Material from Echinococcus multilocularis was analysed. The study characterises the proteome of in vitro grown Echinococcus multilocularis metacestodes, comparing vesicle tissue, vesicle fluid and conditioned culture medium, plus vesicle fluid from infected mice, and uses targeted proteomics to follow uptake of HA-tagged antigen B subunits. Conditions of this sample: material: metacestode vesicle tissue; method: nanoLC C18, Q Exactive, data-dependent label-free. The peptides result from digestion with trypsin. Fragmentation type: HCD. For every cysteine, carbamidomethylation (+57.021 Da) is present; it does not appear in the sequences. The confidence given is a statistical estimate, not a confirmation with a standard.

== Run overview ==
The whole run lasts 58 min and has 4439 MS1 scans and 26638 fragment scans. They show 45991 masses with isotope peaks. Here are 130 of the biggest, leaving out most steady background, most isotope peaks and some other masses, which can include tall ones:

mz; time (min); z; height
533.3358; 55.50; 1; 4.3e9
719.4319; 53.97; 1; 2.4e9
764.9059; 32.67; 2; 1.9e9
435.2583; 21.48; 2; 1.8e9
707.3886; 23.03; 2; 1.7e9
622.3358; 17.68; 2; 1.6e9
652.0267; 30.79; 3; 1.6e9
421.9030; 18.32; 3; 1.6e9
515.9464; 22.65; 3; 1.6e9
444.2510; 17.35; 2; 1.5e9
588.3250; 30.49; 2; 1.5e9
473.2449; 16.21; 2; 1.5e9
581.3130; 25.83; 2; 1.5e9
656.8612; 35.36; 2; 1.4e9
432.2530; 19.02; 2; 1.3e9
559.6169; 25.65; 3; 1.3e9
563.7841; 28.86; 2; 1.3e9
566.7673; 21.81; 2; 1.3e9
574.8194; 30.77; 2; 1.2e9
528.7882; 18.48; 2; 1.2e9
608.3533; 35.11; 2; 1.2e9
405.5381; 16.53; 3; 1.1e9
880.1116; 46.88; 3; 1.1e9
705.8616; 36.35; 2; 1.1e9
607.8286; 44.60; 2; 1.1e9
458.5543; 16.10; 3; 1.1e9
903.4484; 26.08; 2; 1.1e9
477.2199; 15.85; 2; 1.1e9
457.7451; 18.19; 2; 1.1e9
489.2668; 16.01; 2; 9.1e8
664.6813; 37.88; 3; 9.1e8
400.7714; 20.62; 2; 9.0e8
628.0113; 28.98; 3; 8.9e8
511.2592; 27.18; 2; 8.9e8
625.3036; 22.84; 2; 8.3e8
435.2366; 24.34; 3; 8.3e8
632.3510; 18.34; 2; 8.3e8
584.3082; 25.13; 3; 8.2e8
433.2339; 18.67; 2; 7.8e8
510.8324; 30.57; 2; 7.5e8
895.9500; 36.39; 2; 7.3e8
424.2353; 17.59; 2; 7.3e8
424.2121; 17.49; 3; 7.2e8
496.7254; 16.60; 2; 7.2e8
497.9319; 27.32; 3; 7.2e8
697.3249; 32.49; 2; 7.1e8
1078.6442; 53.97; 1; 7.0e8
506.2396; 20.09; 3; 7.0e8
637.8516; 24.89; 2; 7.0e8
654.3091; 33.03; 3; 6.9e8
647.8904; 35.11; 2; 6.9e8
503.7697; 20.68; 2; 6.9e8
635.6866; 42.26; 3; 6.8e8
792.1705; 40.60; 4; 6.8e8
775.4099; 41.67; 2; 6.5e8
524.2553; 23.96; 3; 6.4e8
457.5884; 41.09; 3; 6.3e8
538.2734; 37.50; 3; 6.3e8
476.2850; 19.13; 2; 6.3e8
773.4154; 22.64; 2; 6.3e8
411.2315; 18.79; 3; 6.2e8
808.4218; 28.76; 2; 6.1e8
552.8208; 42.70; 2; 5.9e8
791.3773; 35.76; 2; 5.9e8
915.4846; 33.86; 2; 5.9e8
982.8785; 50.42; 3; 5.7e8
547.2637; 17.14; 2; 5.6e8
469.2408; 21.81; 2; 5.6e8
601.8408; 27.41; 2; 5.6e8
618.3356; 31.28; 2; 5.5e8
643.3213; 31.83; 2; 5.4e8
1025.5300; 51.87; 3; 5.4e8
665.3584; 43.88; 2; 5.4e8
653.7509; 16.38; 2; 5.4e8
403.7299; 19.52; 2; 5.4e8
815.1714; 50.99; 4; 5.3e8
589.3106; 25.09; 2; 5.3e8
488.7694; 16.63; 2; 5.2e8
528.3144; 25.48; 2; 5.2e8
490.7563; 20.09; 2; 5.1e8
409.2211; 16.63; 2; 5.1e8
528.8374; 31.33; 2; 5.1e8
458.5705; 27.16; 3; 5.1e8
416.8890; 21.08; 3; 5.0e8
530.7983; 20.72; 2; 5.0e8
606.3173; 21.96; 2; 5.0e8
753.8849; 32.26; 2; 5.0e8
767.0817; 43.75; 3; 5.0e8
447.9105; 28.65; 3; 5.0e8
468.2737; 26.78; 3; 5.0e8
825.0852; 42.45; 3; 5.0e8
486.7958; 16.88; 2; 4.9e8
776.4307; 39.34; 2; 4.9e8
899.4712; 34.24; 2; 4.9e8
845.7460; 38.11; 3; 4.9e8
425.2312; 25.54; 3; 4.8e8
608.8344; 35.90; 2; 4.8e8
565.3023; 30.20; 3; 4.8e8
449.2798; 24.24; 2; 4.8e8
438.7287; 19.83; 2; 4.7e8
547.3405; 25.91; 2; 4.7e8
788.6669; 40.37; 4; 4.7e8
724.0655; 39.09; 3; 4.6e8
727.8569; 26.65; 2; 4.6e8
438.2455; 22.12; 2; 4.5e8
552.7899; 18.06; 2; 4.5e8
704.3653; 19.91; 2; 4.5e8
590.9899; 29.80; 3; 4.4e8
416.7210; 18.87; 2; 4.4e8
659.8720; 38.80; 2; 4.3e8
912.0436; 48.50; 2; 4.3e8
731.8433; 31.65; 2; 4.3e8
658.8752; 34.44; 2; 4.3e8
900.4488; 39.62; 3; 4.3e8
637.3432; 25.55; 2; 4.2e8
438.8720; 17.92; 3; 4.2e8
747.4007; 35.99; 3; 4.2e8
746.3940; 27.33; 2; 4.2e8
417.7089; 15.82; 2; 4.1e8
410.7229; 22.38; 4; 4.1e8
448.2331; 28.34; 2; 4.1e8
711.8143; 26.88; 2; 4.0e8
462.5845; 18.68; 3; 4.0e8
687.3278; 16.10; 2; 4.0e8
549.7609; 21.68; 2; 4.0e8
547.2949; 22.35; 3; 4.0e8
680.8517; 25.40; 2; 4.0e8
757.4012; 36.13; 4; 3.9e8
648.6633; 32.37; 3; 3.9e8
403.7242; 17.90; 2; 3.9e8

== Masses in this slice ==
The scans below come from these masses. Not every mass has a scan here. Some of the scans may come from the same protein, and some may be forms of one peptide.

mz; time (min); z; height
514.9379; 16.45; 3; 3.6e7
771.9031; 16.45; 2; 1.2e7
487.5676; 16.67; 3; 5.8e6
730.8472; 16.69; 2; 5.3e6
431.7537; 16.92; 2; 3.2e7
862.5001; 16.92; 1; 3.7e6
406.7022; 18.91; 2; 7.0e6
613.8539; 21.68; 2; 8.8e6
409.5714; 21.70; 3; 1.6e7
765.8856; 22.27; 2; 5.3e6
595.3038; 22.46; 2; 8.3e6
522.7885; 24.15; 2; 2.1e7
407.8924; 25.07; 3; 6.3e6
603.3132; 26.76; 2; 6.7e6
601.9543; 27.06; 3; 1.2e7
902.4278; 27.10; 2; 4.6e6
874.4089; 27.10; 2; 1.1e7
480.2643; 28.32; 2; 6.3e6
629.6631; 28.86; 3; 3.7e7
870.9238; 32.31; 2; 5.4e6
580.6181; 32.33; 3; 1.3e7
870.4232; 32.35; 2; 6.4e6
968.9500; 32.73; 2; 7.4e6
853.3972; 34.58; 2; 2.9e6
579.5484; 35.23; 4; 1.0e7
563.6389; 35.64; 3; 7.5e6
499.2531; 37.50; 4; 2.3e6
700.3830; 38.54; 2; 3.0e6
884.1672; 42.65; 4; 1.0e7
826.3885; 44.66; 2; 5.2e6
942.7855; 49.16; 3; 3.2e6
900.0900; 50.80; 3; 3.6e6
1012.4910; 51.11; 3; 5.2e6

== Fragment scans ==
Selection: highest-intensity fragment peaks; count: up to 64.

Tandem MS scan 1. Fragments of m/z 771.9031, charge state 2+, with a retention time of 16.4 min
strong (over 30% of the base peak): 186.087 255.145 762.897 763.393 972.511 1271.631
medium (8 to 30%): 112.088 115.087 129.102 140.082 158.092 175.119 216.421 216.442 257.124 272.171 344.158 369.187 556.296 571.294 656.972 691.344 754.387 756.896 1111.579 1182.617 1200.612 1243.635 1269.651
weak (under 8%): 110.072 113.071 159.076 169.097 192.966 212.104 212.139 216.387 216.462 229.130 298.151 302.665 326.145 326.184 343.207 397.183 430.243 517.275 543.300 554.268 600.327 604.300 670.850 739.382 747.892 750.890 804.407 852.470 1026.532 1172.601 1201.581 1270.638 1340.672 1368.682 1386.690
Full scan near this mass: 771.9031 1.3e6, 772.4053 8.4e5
Explained peaks: 112.088 is Imm-R-17; 158.092 is a2; 159.076 is int. AS; 169.097 is int. PA; 175.119 is y1; 186.087 is b2; 229.130 is a3; 255.145 is y2-17; 257.124 is b3; 272.171 is y2; 326.145 is b4-18; 326.184 is y3-17; 343.207 is y3; 344.158 is b4; 397.183 is b5-18; 430.243 is y4; 517.275 is y5; 543.300 is a6; 554.268 is b6-17; 556.296 is y11-17^2; 571.294 is b6; 600.327 is y12^2; 604.300 is y6; 670.850 is y14-17^2; 691.344 is y7; 739.382 is b8; 762.897 is precursor-18^2; 763.393 is precursor-17^2; 804.407 is y8; 852.470 is b9; 972.511 is y10; 1026.532 is b11; 1111.579 is y11-17; 1172.601 is a13; 1182.617 is y12-17; 1200.612 is b13; 1243.635 is a14; 1269.651 is y13-17; 1271.631 is b14; 1340.672 is y14-17; 1368.682 is b15
Call: NAASARPAISSSSAPR (99%)

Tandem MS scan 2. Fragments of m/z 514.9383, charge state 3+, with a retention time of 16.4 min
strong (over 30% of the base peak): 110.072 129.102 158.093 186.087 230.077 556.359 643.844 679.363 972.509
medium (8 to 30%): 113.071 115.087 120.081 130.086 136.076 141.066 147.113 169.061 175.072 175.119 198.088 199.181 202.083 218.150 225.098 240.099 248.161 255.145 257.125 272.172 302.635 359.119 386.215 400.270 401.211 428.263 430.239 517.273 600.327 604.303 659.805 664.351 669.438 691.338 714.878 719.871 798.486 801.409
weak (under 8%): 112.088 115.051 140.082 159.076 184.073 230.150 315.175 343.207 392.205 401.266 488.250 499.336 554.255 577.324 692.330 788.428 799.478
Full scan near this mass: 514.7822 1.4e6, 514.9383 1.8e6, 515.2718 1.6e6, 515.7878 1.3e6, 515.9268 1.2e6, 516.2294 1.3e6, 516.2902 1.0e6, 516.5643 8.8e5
The same neutral mass as scan 1, in a different charge state and at about the same time. The peaks in common include that scan's y2, y3, y4, y5, y6, y7, y10 and y12^2.
Explained peaks: 112.088 is Imm-R-17; 141.066 is int. AS-18; 158.093 is a2; 159.076 is int. AS; 169.061 is b2-17; 175.072 is int. SS; 175.119 is y1; 186.087 is b2; 240.099 is b3-17; 255.145 is y2-17; 257.125 is b3; 272.172 is y2; 315.175 is int. SAR; 343.207 is y3; 386.215 is int. ASAR; 430.239 is y4; 517.273 is y5; 600.327 is y12^2; 604.303 is y6; 643.844 is y13^2; 679.363 is y14^2; 691.338 is y7; 714.878 is y15^2; 972.509 is y10
Call: NAASARPAISSSSAPR (99%)

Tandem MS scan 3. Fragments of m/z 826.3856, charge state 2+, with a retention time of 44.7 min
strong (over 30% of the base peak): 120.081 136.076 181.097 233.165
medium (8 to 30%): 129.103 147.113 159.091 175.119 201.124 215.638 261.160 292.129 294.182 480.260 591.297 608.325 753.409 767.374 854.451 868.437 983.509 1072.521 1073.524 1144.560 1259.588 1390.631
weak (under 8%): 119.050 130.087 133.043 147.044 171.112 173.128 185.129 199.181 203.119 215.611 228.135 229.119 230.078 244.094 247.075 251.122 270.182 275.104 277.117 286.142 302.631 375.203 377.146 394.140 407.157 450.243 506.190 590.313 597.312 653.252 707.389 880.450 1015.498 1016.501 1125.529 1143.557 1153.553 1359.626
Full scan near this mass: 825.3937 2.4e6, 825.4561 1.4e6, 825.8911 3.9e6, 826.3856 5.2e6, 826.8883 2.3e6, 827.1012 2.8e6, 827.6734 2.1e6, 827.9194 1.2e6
Explained peaks: 120.081 is Imm-F; 129.103 is y1-18; 130.087 is y1-17; 136.076 is Imm-Y; 147.113 is y1; 159.091 is Imm-W; 228.135 is int. VQ; 230.078 is int. DN; 244.094 is int. QD; 275.104 is b2-17; 277.117 is int. FE; 292.129 is b2; 294.182 is y2; 375.203 is int. FVQ; 377.146 is int. DNF; 407.157 is b3; 480.260 is y3; 506.190 is int. DNFE; 590.313 is y4-18; 591.297 is y4-17; 608.325 is y4; 707.389 is y5; 854.451 is y6; 983.509 is y7; 1359.626 is y10
Call: YQDNFEFVQWFK as its M+1 isotope (99%)

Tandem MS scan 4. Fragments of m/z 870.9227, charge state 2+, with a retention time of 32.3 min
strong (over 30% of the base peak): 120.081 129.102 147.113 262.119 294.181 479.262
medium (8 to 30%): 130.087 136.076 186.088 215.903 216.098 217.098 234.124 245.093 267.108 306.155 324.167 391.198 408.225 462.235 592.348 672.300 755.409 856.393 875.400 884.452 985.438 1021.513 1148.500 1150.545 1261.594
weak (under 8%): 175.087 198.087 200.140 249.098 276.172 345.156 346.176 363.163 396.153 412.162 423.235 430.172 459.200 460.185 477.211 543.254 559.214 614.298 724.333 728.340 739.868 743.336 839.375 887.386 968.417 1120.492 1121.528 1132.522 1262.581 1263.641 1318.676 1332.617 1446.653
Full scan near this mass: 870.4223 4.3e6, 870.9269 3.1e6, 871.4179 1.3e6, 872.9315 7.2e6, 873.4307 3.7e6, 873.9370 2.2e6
Explained peaks: 120.081 is Imm-F; 129.102 is y1-18; 130.087 is y1-17; 136.076 is Imm-Y; 147.113 is y1; 186.088 is int. AN; 198.087 is int. NT-18; 216.098 is int. NT; 234.124 is a2; 245.093 is b2-17; 249.098 is int. EH-18; 262.119 is b2; 267.108 is int. EH; 276.172 is y2-18; 294.181 is y2; 345.156 is b3-18; 363.163 is b3; 391.198 is y3-17; 396.153 is int. EHE; 408.225 is y3; 412.162 is int. HEY-18; 430.172 is int. HEY; 459.200 is b4-18; 460.185 is b4-17; 462.235 is y4-17; 477.211 is b4; 479.262 is y4; 543.254 is int. HEYI; 559.214 is int. EHEY; 592.348 is y5; 739.868 is y12^2; 755.409 is y6; 839.375 is b7-17; 856.393 is b7; 884.452 is y7; 968.417 is b8-17; 985.438 is b8; 1021.513 is y8; 1148.500 is b9; 1150.545 is y9; 1261.594 is b10; 1263.641 is y10; 1332.617 is b11; 1446.653 is b12
Call: FNTNLEHEYIANFK as its M+1 isotope (99%)

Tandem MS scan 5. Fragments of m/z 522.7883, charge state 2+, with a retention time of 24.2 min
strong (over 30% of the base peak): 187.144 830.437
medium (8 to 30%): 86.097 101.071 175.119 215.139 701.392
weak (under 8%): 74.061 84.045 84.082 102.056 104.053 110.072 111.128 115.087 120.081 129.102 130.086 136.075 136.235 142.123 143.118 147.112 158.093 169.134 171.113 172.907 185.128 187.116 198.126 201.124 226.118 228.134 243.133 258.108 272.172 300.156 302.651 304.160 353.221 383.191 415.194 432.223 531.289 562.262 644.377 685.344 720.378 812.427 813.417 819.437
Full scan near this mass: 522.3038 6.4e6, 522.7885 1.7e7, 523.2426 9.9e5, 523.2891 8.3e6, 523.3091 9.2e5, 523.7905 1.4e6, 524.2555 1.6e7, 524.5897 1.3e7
Explained peaks: 74.061 is a1; 84.045 is Imm-E-18; 86.097 is Imm-L/I; 101.071 is Imm-Q; 102.056 is Imm-E; 143.118 is int. GL-28; 158.093 is y1-17; 171.113 is int. GL; 175.119 is y1; 187.144 is a2; 215.139 is b2; 228.134 is int. VQ; 243.133 is int. IE; 258.108 is int. QE; 300.156 is int. IEG; 304.160 is y2; 383.191 is b4-18; 415.194 is y3-17; 432.223 is y3; 531.289 is y4; 644.377 is y5; 701.392 is y6; 812.427 is y7-18; 813.417 is y7-17; 830.437 is y7
Call: TIEGLVQER (99%)

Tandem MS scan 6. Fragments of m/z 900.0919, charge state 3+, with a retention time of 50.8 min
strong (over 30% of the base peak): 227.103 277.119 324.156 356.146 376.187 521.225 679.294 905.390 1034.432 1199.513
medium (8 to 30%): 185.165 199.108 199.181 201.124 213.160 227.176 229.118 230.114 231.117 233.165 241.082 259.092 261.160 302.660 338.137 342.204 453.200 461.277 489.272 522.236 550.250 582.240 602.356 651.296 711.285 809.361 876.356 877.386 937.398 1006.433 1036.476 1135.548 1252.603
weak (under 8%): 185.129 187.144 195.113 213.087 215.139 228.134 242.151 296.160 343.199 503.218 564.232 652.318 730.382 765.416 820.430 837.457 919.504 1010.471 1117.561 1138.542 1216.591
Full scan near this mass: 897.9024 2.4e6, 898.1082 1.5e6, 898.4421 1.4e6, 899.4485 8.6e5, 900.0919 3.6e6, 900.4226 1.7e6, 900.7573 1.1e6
Explained peaks: 233.165 is a2; 261.160 is b2; 277.119 is y2-18; 324.156 is int. PPE; 338.137 is int. EPE-18; 342.204 is int. LDI; 356.146 is int. EPE; 376.187 is b3; 453.200 is int. PEPE; 461.277 is a4; 489.272 is b4; 503.218 is y4-18; 521.225 is y4; 550.250 is int. PPEPE; 582.240 is int. PEPEE; 602.356 is b5; 679.294 is int. PPEPEE; 711.285 is int. PEEPEE; 765.416 is b6; 876.356 is y7; 1199.513 is y10; 1252.603 is b11
Call: FLDILYATEEGFVPPEPEEPEEF as its M+1 isotope (90%)

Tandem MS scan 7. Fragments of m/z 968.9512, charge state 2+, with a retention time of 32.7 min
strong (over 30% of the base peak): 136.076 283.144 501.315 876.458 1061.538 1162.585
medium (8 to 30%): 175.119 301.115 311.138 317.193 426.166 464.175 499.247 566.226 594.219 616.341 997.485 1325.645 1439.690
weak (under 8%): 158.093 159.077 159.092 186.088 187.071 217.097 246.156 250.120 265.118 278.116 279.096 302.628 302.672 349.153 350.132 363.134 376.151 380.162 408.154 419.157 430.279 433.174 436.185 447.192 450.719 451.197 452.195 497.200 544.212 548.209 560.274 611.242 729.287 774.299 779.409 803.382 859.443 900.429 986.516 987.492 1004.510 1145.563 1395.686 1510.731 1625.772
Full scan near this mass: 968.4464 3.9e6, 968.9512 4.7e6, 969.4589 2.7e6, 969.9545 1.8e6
Explained peaks: 136.076 is Imm-Y; 158.093 is y1-17; 159.077 is int. TG; 175.119 is y1; 186.088 is int. AN; 187.071 is int. DA; 246.156 is y2; 265.118 is int. YT; 279.096 is int. YD; 283.144 is a2; 301.115 is int. DAN; 311.138 is b2; 317.193 is y3; 349.153 is int. ANY; 350.132 is int. YDA; 376.151 is int. PYD; 408.154 is b3-18; 426.166 is b3; 430.279 is y4; 436.185 is int. NYTG; 464.175 is int. YDAN; 497.200 is b4; 501.315 is y5; 560.274 is int. PYDAL; 594.219 is b5-17; 611.242 is b5; 616.341 is y6; 779.409 is y7; 876.458 is y8; 986.516 is y9-18; 987.492 is y9-17; 1004.510 is y9; 1061.538 is y10; 1145.563 is y11-17; 1162.585 is y11; 1325.645 is y12; 1439.690 is y13; 1510.731 is y14; 1625.772 is y15
Call: FYDANYTGQPYDALAAR as its M+1 isotope (99%)

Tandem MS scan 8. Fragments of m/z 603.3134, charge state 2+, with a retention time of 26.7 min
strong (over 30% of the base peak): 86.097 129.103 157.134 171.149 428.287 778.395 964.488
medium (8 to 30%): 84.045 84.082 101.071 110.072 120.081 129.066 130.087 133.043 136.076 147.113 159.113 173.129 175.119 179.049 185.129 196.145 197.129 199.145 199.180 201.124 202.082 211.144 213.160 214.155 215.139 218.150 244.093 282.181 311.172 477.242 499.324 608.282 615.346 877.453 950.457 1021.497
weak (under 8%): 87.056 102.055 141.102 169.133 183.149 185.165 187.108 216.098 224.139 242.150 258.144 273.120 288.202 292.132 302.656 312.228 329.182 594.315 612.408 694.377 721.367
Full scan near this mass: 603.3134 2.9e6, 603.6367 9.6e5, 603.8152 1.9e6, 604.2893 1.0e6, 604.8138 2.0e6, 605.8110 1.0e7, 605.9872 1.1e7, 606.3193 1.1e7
Explained peaks: 84.045 is Imm-E-18; 86.097 is Imm-L/I; 102.055 is Imm-E; 136.076 is Imm-Y; 157.134 is a2; 175.119 is y1; 185.129 is b2; 242.150 is int. LAG; 244.093 is int. AGD; 615.346 is y5; 950.457 is y8; 1021.497 is y9
Call: ALAGDYPELTR (99%)

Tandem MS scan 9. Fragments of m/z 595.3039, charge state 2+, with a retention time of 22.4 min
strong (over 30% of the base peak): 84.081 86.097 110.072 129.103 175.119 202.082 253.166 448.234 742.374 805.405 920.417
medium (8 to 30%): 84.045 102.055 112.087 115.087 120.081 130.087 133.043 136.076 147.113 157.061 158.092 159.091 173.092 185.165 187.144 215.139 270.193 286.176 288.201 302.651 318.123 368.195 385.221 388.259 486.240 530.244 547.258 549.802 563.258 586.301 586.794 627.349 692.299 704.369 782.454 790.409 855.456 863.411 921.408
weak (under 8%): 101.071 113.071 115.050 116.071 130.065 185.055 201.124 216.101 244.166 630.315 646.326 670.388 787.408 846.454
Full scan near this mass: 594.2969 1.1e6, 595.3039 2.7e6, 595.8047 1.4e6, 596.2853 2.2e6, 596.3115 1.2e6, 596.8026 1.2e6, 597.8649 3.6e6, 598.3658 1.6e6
Explained peaks: 84.045 is Imm-E-18; 86.097 is Imm-L/I; 102.055 is Imm-E; 112.087 is Imm-R-17; 133.043 is Imm-C(cam); 158.092 is y1-17; 175.119 is y1; 253.166 is b2-17; 270.193 is b2; 318.123 is y2-17; 368.195 is b3-17; 385.221 is b3; 448.234 is y3; 530.244 is y8-17^2; 563.258 is y4; 586.301 is precursor-18^2; 586.794 is precursor-17^2; 627.349 is b5; 692.299 is y5; 742.374 is b6; 855.456 is b7; 920.417 is y7
Call: LRDIEDLCR (99%)

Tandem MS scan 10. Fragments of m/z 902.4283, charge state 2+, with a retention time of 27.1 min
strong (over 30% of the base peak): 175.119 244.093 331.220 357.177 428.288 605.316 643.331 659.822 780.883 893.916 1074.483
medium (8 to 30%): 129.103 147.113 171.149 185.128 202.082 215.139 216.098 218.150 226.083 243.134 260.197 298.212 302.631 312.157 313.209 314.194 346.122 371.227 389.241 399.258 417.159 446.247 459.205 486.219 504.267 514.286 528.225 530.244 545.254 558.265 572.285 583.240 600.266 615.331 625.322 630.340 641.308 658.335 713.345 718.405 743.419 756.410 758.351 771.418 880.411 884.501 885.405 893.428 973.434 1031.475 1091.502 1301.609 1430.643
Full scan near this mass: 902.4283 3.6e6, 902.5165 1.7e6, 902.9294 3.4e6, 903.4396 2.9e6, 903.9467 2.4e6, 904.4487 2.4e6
Explained peaks: 175.119 is y1; 215.139 is int. LT; 216.098 is a2; 226.083 is b2-18; 243.134 is int. EI; 244.093 is b2; 313.209 is y2-18; 314.194 is y2-17; 331.220 is y2; 357.177 is b3; 446.247 is y3; 486.219 is b4; 558.265 is y4-17; 583.240 is b5-17; 600.266 is b5; 659.822 is y11^2; 713.345 is b6; 780.883 is y13^2; 893.428 is precursor-18^2; 893.916 is precursor-17^2; 973.434 is y8-17; 1074.483 is y9-17; 1091.502 is y9; 1301.609 is y11-17; 1430.643 is y12-17
Call: NEIENLTSQAEEDRR (99%)

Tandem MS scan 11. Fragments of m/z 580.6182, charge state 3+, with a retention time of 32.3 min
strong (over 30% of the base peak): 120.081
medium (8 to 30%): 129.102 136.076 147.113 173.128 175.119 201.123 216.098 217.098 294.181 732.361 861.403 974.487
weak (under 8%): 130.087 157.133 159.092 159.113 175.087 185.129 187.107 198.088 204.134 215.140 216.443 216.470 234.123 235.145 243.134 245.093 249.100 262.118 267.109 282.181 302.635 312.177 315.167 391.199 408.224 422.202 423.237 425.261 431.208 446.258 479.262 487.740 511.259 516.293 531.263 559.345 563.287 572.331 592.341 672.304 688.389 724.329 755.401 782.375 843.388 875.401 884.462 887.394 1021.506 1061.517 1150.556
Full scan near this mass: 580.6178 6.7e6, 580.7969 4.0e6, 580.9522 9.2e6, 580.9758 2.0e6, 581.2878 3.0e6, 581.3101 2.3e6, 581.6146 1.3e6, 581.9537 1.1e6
Explained peaks: 120.081 is Imm-F; 129.102 is y1-18; 130.087 is y1-17; 136.076 is Imm-Y; 147.113 is y1; 157.133 is int. IA-28; 185.129 is int. IA; 198.088 is int. NT-18; 215.140 is int. LE-28; 216.098 is int. NT; 234.123 is a2; 243.134 is int. LE; 245.093 is b2-17; 249.100 is int. EH-18; 262.118 is b2; 267.109 is int. EH; 294.181 is y2; 391.199 is y3-17; 408.224 is y3; 479.262 is y4; 511.259 is y8^2; 592.341 is y5; 755.401 is y6; 884.462 is y7; 1021.506 is y8; 1150.556 is y9
Call: FNTNLEHEYIANFK (99%)

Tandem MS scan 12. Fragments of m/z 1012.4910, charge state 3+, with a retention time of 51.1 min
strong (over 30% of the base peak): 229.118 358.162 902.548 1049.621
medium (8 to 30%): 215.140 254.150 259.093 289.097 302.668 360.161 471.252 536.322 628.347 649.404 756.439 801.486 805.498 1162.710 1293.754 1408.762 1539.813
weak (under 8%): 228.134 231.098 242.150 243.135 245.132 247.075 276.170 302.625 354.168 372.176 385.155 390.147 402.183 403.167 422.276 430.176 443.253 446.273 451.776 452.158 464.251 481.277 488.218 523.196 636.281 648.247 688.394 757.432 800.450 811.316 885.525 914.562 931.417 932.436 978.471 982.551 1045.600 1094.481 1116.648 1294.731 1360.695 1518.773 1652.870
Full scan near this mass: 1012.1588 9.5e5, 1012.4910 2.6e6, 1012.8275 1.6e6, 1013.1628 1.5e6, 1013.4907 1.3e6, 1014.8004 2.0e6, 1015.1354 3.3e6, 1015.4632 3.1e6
Explained peaks: 215.140 is int. EL-28; 228.134 is int. LN; 229.118 is b2; 231.098 is int. EE-28; 242.150 is int. QL; 243.135 is int. EL; 245.132 is int. LM; 247.075 is int. MD; 254.150 is int. PGV; 259.093 is int. EE; 276.170 is int. FK; 289.097 is int. CQ; 354.168 is int. EEL-18; 358.162 is b3; 360.161 is int. LMD; 372.176 is int. EEL; 385.155 is int. ELC-18; 390.147 is int. CTGA; 402.183 is int. CQL; 403.167 is int. ELC; 422.276 is y3; 443.253 is a4; 451.776 is y8^2; 452.158 is int. YCQ; 471.252 is b4; 481.277 is int. PGVLN; 488.218 is int. QLMD; 523.196 is int. AYCQ; 536.322 is y4; 628.347 is int. PGVLNF; 649.404 is y5; 805.498 is y7; 885.525 is y8-17; 902.548 is y8; 931.417 is b9; 1049.621 is y9; 1094.481 is b10; 1162.710 is y10; 1293.754 is y11; 1408.762 is y12; 1539.813 is y13; 1652.870 is y14
Call: VEELCTGAAYCQLMDMLFPGVLNFKK as its M+1 isotope (99%)

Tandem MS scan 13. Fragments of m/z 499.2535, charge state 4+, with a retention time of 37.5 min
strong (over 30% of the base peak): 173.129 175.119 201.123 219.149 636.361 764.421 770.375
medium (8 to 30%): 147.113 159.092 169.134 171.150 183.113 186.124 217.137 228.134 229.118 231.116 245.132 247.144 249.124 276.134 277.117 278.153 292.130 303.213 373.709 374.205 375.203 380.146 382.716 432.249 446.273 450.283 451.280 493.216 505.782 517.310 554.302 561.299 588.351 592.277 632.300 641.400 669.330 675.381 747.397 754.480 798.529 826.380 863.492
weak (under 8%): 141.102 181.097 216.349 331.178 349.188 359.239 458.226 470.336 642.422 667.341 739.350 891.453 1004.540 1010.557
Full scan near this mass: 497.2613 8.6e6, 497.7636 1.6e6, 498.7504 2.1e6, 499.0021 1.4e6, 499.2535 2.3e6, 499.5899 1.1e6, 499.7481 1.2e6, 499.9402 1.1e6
Explained peaks: 159.092 is Imm-W; 175.119 is y1; 186.124 is b2; 303.213 is y2; 331.178 is b3-18; 349.188 is b3; 374.205 is y5-17^2; 375.203 is int. FVQ; 382.716 is y5^2; 432.249 is y6^2; 450.283 is y3; 505.782 is y7^2; 561.299 is y8-18^2; 592.277 is b5; 636.361 is y4; 747.397 is y5-17; 764.421 is y5; 863.492 is y6; 1010.557 is y7
Call: GKYQDNFEFVQWFKR as its M+2 isotope (98%)

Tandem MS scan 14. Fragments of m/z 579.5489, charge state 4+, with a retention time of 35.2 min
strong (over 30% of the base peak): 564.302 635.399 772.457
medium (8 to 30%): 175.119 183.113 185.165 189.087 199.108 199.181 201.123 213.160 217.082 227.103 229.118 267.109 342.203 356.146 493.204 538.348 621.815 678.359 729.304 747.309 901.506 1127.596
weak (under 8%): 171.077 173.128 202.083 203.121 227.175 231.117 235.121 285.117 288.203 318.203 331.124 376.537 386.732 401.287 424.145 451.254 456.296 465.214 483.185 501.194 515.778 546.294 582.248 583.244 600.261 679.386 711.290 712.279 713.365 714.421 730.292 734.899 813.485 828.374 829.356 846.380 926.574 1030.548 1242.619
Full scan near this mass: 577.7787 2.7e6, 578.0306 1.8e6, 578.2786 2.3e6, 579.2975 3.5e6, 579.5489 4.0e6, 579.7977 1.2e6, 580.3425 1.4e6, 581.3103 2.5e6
Explained peaks: 173.128 is int. TV-28; 175.119 is y1; 183.113 is int. TV-18; 185.165 is int. VL-28; 189.087 is a2; 199.108 is int. PE-28; 199.181 is int. LL-28; 201.123 is int. TV; 202.083 is int. NS; 213.160 is int. VL; 217.082 is b2; 227.103 is int. PE; 227.175 is int. LL; 229.118 is int. VE; 235.121 is int. HP; 267.109 is int. EH; 288.203 is y2; 318.203 is y5^2; 331.124 is b3; 342.203 is int. EVL; 356.146 is int. PEE; 376.537 is y9^3; 386.732 is y6^2; 401.287 is y3; 451.254 is y7^2; 493.204 is int. PEEH; 501.194 is b5-18; 515.778 is y8^2; 538.348 is y4; 564.302 is y9^2; 600.261 is b6-18; 621.815 is y10^2; 635.399 is y5; 678.359 is y11^2; 729.304 is b7-18; 730.292 is b7-17; 734.899 is y12^2; 747.309 is b7; 772.457 is y6; 828.374 is b8-18; 829.356 is b8-17; 846.380 is b8; 901.506 is y7; 1030.548 is y8; 1127.596 is y9; 1242.619 is y10
Call: SENSTVEVLLDPEEHPHLLR as its M+1 isotope (99%)

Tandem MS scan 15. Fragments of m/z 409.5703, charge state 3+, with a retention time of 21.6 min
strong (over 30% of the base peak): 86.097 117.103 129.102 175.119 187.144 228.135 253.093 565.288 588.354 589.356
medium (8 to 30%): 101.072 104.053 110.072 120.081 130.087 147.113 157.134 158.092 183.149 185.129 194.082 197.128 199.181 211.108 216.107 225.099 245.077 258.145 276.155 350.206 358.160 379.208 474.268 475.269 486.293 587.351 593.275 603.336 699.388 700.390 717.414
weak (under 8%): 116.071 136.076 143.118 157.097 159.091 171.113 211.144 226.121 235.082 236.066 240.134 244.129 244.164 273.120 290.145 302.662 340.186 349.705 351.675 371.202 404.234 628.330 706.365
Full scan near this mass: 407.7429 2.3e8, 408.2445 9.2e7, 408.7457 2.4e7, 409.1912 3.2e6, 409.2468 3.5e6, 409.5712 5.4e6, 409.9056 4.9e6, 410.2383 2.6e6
Explained peaks: 86.097 is Imm-L/I; 129.102 is y1-18; 130.087 is y1-17; 143.118 is a2; 147.113 is y1; 171.113 is b2; 258.145 is y2-18; 276.155 is y2; 486.293 is y4
Call: LGVDKEVPIEK (90%)

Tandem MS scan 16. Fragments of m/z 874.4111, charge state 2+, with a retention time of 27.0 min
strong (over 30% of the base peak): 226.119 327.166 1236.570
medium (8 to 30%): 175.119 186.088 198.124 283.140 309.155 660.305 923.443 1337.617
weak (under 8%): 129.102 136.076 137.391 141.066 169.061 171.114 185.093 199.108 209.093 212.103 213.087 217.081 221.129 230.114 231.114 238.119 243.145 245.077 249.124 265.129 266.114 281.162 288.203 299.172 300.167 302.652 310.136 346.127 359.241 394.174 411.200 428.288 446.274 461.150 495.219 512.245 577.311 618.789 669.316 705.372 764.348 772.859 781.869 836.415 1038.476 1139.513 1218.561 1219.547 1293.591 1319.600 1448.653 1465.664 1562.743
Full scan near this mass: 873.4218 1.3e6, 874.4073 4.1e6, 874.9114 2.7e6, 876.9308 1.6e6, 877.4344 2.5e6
Explained peaks: 169.061 is b2-17; 171.114 is int. TP-28; 175.119 is y1; 186.088 is b2; 198.124 is int. PQ-28; 199.108 is int. TP; 212.103 is int. NP; 217.081 is int. TD; 226.119 is int. PQ; 230.114 is int. QT; 265.129 is b3-18; 266.114 is b3-17; 283.140 is b3; 288.203 is y2; 309.155 is int. PQT-18; 327.166 is int. PQT; 359.241 is y3; 394.174 is b4-17; 411.200 is b4; 446.274 is y4; 495.219 is b5-17; 512.245 is b5; 577.311 is y5; 618.789 is y11^2; 660.305 is y12-18^2; 669.316 is y12^2; 705.372 is y6; 772.859 is y14-18^2; 781.869 is y14^2; 836.415 is y7; 923.443 is y8; 1038.476 is y9; 1139.513 is y10; 1218.561 is y11-18; 1219.547 is y11-17; 1236.570 is y11; 1319.600 is y12-18; 1337.617 is y12; 1448.653 is y13-17; 1465.664 is y13; 1562.743 is y14
Call: ANPQTPTDSMQMSALR (99%)

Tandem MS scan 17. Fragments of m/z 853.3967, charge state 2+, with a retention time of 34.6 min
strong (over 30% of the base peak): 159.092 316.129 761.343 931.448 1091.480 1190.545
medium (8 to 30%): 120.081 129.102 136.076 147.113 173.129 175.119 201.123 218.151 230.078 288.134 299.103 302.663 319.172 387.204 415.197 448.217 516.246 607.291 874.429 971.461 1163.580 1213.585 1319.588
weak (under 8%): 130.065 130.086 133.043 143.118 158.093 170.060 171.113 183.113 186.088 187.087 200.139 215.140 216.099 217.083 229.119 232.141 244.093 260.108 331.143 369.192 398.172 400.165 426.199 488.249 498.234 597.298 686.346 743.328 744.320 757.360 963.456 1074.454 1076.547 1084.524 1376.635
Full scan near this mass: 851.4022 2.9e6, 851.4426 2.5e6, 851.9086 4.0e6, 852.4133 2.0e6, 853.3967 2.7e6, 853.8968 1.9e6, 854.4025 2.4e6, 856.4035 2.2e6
Explained peaks: 133.043 is Imm-C(cam); 143.118 is int. GL-28; 158.093 is y1-17; 159.092 is Imm-W; 171.113 is int. GL; 173.129 is a2; 175.119 is y1; 183.113 is b2-18; 201.123 is b2; 217.083 is int. SE; 229.119 is int. EV; 232.141 is y2; 260.108 is int. VC; 288.134 is int. WE-28; 316.129 is int. WE; 319.172 is y3; 331.143 is int. CGL; 369.192 is b3-18; 387.204 is b3; 415.197 is int. WEV; 448.217 is y4; 488.249 is a4; 498.234 is b4-18; 516.246 is b4; 597.298 is b5-18; 743.328 is y7-18; 744.320 is y7-17; 761.343 is y7; 874.429 is y8; 931.448 is y9; 1074.454 is y10-17; 1091.480 is y10; 1190.545 is y11; 1319.588 is y12
Call: SIWEVCGLPSEESGR (99%)

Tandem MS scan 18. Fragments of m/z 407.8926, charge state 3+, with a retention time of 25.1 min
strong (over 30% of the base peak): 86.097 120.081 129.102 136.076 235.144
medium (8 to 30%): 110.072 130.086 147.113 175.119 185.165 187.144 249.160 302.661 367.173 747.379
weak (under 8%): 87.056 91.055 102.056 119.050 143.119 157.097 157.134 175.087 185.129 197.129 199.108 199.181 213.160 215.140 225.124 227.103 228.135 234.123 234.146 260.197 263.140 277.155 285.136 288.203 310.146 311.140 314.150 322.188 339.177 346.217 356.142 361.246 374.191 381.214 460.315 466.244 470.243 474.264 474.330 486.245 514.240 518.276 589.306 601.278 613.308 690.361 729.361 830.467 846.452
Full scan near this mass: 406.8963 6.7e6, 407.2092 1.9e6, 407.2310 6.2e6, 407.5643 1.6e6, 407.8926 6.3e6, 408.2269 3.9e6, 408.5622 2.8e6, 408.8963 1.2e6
Explained peaks: 86.097 is Imm-L/I; 110.072 is Imm-H; 120.081 is Imm-F; 129.102 is y1-18; 130.086 is y1-17; 136.076 is Imm-Y; 147.113 is y1; 157.097 is int. VG; 185.165 is int. LV-28; 213.160 is int. LV; 234.146 is y2; 235.144 is a2; 249.160 is int. YL-28; 263.140 is b2; 277.155 is int. YL; 285.136 is int. HF; 367.173 is int. GTAH; 374.191 is y7^2; 381.214 is y3; 518.276 is y4; 589.306 is y5; 690.361 is y6; 729.361 is y7-18; 747.379 is y7; 846.452 is y8
Call: VYLVGTAHFSK (99%)

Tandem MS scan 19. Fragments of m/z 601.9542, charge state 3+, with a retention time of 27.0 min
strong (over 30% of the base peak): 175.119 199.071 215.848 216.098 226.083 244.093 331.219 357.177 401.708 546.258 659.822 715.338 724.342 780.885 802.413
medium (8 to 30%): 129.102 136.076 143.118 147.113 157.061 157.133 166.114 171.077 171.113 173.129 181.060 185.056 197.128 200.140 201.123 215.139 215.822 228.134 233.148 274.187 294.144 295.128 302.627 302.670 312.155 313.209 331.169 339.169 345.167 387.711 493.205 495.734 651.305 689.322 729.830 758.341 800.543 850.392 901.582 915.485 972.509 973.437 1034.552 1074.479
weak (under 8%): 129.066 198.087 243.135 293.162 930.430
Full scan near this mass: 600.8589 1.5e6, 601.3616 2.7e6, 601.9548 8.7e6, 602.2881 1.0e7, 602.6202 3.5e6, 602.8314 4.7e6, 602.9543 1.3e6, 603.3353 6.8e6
Same neutral mass as scan 10, in a different charge state and at about the same time. Shared peaks include scan 10's b2, b3, y1, y2, y11^2 and y13^2.
Explained peaks: 166.114 is y2^2; 175.119 is y1; 197.128 is int. LT-18; 200.140 is int. NL-28; 215.139 is int. LT; 216.098 is a2; 226.083 is b2-18; 228.134 is int. NL; 243.135 is int. EI; 244.093 is b2; 313.209 is y2-18; 331.219 is y2; 339.169 is b3-18; 357.177 is b3; 495.734 is y8^2; 546.258 is y9^2; 651.305 is y11-17^2; 659.822 is y11^2; 715.338 is y12-18^2; 724.342 is y12^2; 758.341 is y6-17; 780.885 is y13^2; 973.437 is y8-17; 1074.479 is y9-17
Call: NEIENLTSQAEEDRR (99%)

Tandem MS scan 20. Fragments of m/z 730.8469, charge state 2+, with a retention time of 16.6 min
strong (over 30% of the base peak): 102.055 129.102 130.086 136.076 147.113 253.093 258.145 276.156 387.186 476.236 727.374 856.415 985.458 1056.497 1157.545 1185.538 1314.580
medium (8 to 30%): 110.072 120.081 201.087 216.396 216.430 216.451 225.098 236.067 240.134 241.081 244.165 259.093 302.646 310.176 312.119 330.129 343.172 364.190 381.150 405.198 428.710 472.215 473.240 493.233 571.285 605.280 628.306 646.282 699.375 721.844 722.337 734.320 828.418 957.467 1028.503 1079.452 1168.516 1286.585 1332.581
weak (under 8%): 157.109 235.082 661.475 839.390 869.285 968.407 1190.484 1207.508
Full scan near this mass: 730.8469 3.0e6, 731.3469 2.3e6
Explained peaks: 102.055 is Imm-E; 129.102 is y1-18; 130.086 is y1-17; 147.113 is y1; 201.087 is int. EA; 241.081 is int. EE-18; 258.145 is y2-18; 259.093 is int. EE; 276.156 is y2; 312.119 is int. EEA-18; 330.129 is int. EEA; 343.172 is b3; 364.190 is b7^2; 387.186 is y3-18; 405.198 is y3; 428.710 is b8^2; 472.215 is b4; 476.236 is y4; 493.233 is b9^2; 571.285 is b5; 605.280 is y5; 628.306 is b6; 699.375 is a7; 721.844 is precursor-18^2; 722.337 is precursor-17^2; 727.374 is b7; 734.320 is y6; 828.418 is a8; 839.390 is b8-17; 856.415 is b8; 957.467 is a9; 985.458 is b9; 1028.503 is a10; 1056.497 is b10; 1157.545 is a11; 1168.516 is b11-17; 1185.538 is b11; 1286.585 is y12-18; 1314.580 is b12
Call: RGEEVGVEEAEEK (99%)

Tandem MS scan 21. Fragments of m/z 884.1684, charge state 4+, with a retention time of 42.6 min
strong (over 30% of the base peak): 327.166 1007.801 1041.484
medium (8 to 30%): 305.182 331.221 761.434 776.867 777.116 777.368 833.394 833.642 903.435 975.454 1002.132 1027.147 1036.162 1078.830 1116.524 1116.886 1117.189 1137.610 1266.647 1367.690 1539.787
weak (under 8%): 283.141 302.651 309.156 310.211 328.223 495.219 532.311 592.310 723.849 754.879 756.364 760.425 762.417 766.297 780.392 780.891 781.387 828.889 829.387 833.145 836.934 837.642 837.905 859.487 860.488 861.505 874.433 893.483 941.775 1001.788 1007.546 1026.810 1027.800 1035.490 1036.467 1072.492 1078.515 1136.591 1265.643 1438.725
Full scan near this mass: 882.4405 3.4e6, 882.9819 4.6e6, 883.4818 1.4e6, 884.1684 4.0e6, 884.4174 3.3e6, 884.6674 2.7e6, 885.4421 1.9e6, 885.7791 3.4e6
Explained peaks: 283.141 is b3; 309.156 is int. PQT-18; 327.166 is int. PQT; 331.221 is y2; 495.219 is b5-17; 780.891 is y13^2; 781.387 is y13^2 iso1; 837.642 is y29^4; 874.433 is y22^3; 903.435 is y7; 941.775 is y24^3; 975.454 is y25^3; 1007.801 is y26^3; 1041.484 is y27^3; 1116.524 is y29^3
Call: ANPQTPTDSMQMSALRNEIENLTSQAEEDRR as its M+1 isotope (85%); alternatively something unlisted (15%)

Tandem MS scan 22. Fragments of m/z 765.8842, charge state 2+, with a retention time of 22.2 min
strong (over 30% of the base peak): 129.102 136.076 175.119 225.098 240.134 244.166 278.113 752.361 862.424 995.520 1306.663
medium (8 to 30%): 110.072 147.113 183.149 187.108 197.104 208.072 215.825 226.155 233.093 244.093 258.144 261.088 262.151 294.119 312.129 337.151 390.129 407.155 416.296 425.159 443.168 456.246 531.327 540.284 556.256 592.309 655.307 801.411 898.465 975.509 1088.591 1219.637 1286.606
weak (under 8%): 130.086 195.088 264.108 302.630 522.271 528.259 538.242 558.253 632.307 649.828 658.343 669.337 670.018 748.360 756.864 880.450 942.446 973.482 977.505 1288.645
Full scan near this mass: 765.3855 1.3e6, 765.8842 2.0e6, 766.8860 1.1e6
Explained peaks: 110.072 is Imm-H; 175.119 is y1; 197.104 is a2; 225.098 is b2; 294.119 is b3-18; 312.129 is b3; 416.296 is y3; 425.159 is b4-18; 443.168 is b4; 528.259 is a5; 531.327 is y4; 538.242 is b5-18; 556.256 is b5; 669.337 is b6; 756.864 is precursor-18^2; 862.424 is y7; 975.509 is y8; 1088.591 is y9; 1219.637 is y10; 1288.645 is y11-18; 1306.663 is y11
Call: SHSMLLSEDDIKR (99%)

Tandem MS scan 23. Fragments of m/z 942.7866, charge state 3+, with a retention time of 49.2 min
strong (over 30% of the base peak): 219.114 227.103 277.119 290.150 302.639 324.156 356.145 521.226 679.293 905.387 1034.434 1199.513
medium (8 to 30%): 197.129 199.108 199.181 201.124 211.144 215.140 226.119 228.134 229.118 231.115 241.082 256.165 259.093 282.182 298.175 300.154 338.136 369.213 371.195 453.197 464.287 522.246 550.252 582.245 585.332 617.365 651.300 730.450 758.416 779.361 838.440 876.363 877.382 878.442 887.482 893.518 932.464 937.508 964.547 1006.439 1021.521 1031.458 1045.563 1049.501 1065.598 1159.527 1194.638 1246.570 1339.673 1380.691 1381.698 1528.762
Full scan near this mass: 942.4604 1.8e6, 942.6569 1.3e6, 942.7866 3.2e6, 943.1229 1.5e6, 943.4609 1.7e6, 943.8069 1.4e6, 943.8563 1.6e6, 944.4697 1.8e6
Explained peaks: 277.119 is y2-18; 324.156 is int. PPE; 338.136 is int. EPE-18; 356.145 is int. EPE; 453.197 is int. PEPE; 521.226 is y4; 550.252 is int. PPEPE; 582.245 is int. PEPEE; 617.365 is b5; 679.293 is int. PPEPEE; 730.450 is b6; 876.363 is y7; 893.518 is b7; 964.547 is b8; 1065.598 is b9; 1194.638 is b10; 1199.513 is y10; 1380.691 is b12; 1381.698 is b12 iso1
Call: KFLDILYATEEGFVPPEPEEPEEF as its M+1 isotope (90%)

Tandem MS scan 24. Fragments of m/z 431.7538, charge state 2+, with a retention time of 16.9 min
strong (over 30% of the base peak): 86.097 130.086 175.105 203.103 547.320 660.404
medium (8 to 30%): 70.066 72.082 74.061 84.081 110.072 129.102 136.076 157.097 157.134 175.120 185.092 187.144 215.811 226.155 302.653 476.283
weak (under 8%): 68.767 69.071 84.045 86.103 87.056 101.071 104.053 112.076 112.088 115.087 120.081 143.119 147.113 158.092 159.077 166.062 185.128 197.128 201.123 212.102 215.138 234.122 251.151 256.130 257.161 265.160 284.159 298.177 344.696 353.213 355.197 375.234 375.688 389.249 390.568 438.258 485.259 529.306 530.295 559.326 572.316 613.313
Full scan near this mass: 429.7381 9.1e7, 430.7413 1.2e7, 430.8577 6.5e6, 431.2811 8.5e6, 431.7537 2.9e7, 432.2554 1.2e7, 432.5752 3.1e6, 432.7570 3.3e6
Explained peaks: 72.082 is Imm-V; 74.061 is a1; 86.097 is Imm-L/I; 112.088 is Imm-R-17; 157.134 is int. IA-28; 158.092 is y1-17; 175.105 is a2; 175.120 is y1; 185.092 is b2-18; 185.128 is int. IA; 187.144 is int. TI-28; 197.128 is int. TI-18; 201.123 is int. TV; 203.103 is b2; 215.138 is int. TI; 257.161 is y2-17; 265.160 is y5-18^2; 298.177 is b3-18; 375.234 is y3; 476.283 is y4; 529.306 is y5-18; 530.295 is y5-17; 547.320 is y5; 660.404 is y6
Call: TTIATTVR (99%)

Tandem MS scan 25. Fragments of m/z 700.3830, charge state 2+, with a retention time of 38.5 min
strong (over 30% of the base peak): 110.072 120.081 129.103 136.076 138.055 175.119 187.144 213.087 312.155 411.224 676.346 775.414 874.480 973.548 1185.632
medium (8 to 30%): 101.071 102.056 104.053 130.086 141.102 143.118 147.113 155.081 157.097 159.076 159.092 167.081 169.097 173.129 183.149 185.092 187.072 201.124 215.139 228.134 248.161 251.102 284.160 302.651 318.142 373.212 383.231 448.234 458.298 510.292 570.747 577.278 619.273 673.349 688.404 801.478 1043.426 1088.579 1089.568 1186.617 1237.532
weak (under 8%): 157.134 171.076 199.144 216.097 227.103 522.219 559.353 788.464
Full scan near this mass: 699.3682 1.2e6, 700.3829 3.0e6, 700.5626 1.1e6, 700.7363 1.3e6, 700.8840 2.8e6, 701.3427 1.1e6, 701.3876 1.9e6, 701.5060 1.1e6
Explained peaks: 102.056 is Imm-E; 175.119 is y1; 187.144 is a2; 215.139 is b2; 312.155 is int. PDV; 411.224 is int. PDVV; 448.234 is y3; 510.292 is int. PDVVV; 577.278 is y4; 676.346 is y5; 775.414 is y6; 874.480 is y7; 973.548 is y8; 1088.579 is y9; 1185.632 is y10
Call: TLPDVVVVELCR (99%)

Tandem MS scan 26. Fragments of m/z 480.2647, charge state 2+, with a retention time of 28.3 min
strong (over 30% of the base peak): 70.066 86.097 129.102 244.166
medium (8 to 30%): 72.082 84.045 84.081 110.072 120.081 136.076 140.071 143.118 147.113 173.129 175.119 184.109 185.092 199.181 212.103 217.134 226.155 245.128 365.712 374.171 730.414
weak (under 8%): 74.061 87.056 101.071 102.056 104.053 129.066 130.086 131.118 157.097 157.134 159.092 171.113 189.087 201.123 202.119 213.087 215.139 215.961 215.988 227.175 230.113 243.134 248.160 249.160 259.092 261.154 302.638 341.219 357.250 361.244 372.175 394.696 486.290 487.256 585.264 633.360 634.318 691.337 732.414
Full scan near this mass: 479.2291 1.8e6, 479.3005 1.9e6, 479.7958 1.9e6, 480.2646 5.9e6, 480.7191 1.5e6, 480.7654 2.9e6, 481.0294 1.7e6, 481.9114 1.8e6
Explained peaks: 70.066 is Imm-P; 74.061 is Imm-T; 84.045 is Imm-E-18; 84.081 is Imm-K-17; 86.097 is Imm-L/I; 101.071 is a1; 102.056 is Imm-E; 120.081 is Imm-F; 129.102 is y1-18; 130.086 is y1-17; 147.113 is y1; 202.119 is a2; 212.103 is b2-18; 213.087 is b2-17; 215.139 is int. EL-28; 217.134 is int. PF-28; 226.155 is y2-18; 230.113 is b2; 243.134 is int. EL; 244.166 is y2; 245.128 is int. PF; 357.250 is y3; 365.712 is y6^2; 374.171 is int. PFE; 486.290 is y4; 487.256 is int. PFEL; 585.264 is b5-18; 633.360 is y5; 730.414 is y6
Call: QTPFELPK (99%)

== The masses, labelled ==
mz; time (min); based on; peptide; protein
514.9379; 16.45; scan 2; NAASARPAISSSSAPR; Microtubule associated protein RP:EB family (A0A068Y9R7)
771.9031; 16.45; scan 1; NAASARPAISSSSAPR; Microtubule associated protein RP:EB family (A0A068Y9R7)
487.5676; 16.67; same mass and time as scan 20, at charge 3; RGEEVGVEEAEEK; TraB domain containing protein (A0A068YEH0)
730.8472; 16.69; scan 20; RGEEVGVEEAEEK; TraB domain containing protein (A0A068YEH0)
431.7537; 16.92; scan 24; TTIATTVR; Microtubule associated protein RP:EB family (A0A068Y9R7)
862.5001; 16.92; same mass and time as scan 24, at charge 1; TTIATTVR; Microtubule associated protein RP:EB family (A0A068Y9R7)
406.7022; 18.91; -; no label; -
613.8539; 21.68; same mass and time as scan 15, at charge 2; LGVDKEVPIEK; Microtubule associated protein RP:EB family (A0A068Y9R7)
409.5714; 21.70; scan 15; LGVDKEVPIEK; Microtubule associated protein RP:EB family (A0A068Y9R7)
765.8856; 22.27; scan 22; SHSMLLSEDDIKR; TraB domain containing protein (A0A068YEH0)
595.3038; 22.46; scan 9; LRDIEDLCR; Microtubule associated protein RP:EB family (A0A068Y9R7)
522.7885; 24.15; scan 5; TIEGLVQER; Microtubule associated protein RP:EB family (A0A068Y9R7)
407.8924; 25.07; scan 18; VYLVGTAHFSK; TraB domain containing protein (A0A068YEH0)
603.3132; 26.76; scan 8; ALAGDYPELTR; TraB domain containing protein (A0A068YEH0)
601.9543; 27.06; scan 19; NEIENLTSQAEEDRR; Microtubule associated protein RP:EB family (A0A068Y9R7)
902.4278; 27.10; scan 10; NEIENLTSQAEEDRR; Microtubule associated protein RP:EB family (A0A068Y9R7)
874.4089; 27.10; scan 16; ANPQTPTDSMQMSALR; Microtubule associated protein RP:EB family (A0A068Y9R7)
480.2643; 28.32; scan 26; QTPFELPK; TraB domain containing protein (A0A068YEH0)
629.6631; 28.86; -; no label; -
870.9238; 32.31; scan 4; FNTNLEHEYIANFK as its M+1 isotope; Microtubule associated protein RP:EB family (A0A068Y9R7)
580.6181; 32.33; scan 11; FNTNLEHEYIANFK; Microtubule associated protein RP:EB family (A0A068Y9R7)
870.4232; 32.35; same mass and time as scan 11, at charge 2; FNTNLEHEYIANFK; Microtubule associated protein RP:EB family (A0A068Y9R7)
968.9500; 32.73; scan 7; FYDANYTGQPYDALAAR as its M+1 isotope; Microtubule associated protein RP:EB family (A0A068Y9R7)
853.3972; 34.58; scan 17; SIWEVCGLPSEESGR; TraB domain containing protein (A0A068YEH0)
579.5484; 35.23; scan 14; SENSTVEVLLDPEEHPHLLR as its M+1 isotope; TraB domain containing protein (A0A068YEH0)
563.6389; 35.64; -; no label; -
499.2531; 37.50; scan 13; GKYQDNFEFVQWFKR as its M+2 isotope; Microtubule associated protein RP:EB family (A0A068Y9R7)
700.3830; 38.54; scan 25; TLPDVVVVELCR; TraB domain containing protein (A0A068YEH0)
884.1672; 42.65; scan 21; ANPQTPTDSMQMSALRNEIENLTSQAEEDRR as its M+1 isotope; Microtubule associated protein RP:EB family (A0A068Y9R7)
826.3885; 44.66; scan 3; YQDNFEFVQWFK as its M+1 isotope; Microtubule associated protein RP:EB family (A0A068Y9R7)
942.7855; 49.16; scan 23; KFLDILYATEEGFVPPEPEEPEEF as its M+1 isotope; Microtubule associated protein RP:EB family (A0A068Y9R7)
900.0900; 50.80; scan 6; FLDILYATEEGFVPPEPEEPEEF as its M+1 isotope; Microtubule associated protein RP:EB family (A0A068Y9R7)
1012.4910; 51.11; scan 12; VEELCTGAAYCQLMDMLFPGVLNFKK as its M+1 isotope; Microtubule associated protein RP:EB family (A0A068Y9R7)

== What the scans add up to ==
- Scans 1, 2, 3, 4, 5, 6, 7, 9, 10, 11, 12, 13, 15, 16, 19, 21, 23 and 24: 15 peptides of Microtubule associated protein RP:EB family (A0A068Y9R7). These scans cover residues 39-64, 67-80, 89-99, 103-134, 156-163, 174-229, 236-244 and 254-277 of its 277 residues.
- Scans 8, 14, 17, 18, 20, 22, 25 and 26: 8 peptides of TraB domain containing protein (EmuJ_000834700, A0A068YEH0). These scans cover residues 34-41, 54-64, 77-88, 91-103, 219-229, 242-256, 261-273 and 295-314 of its 443 residues.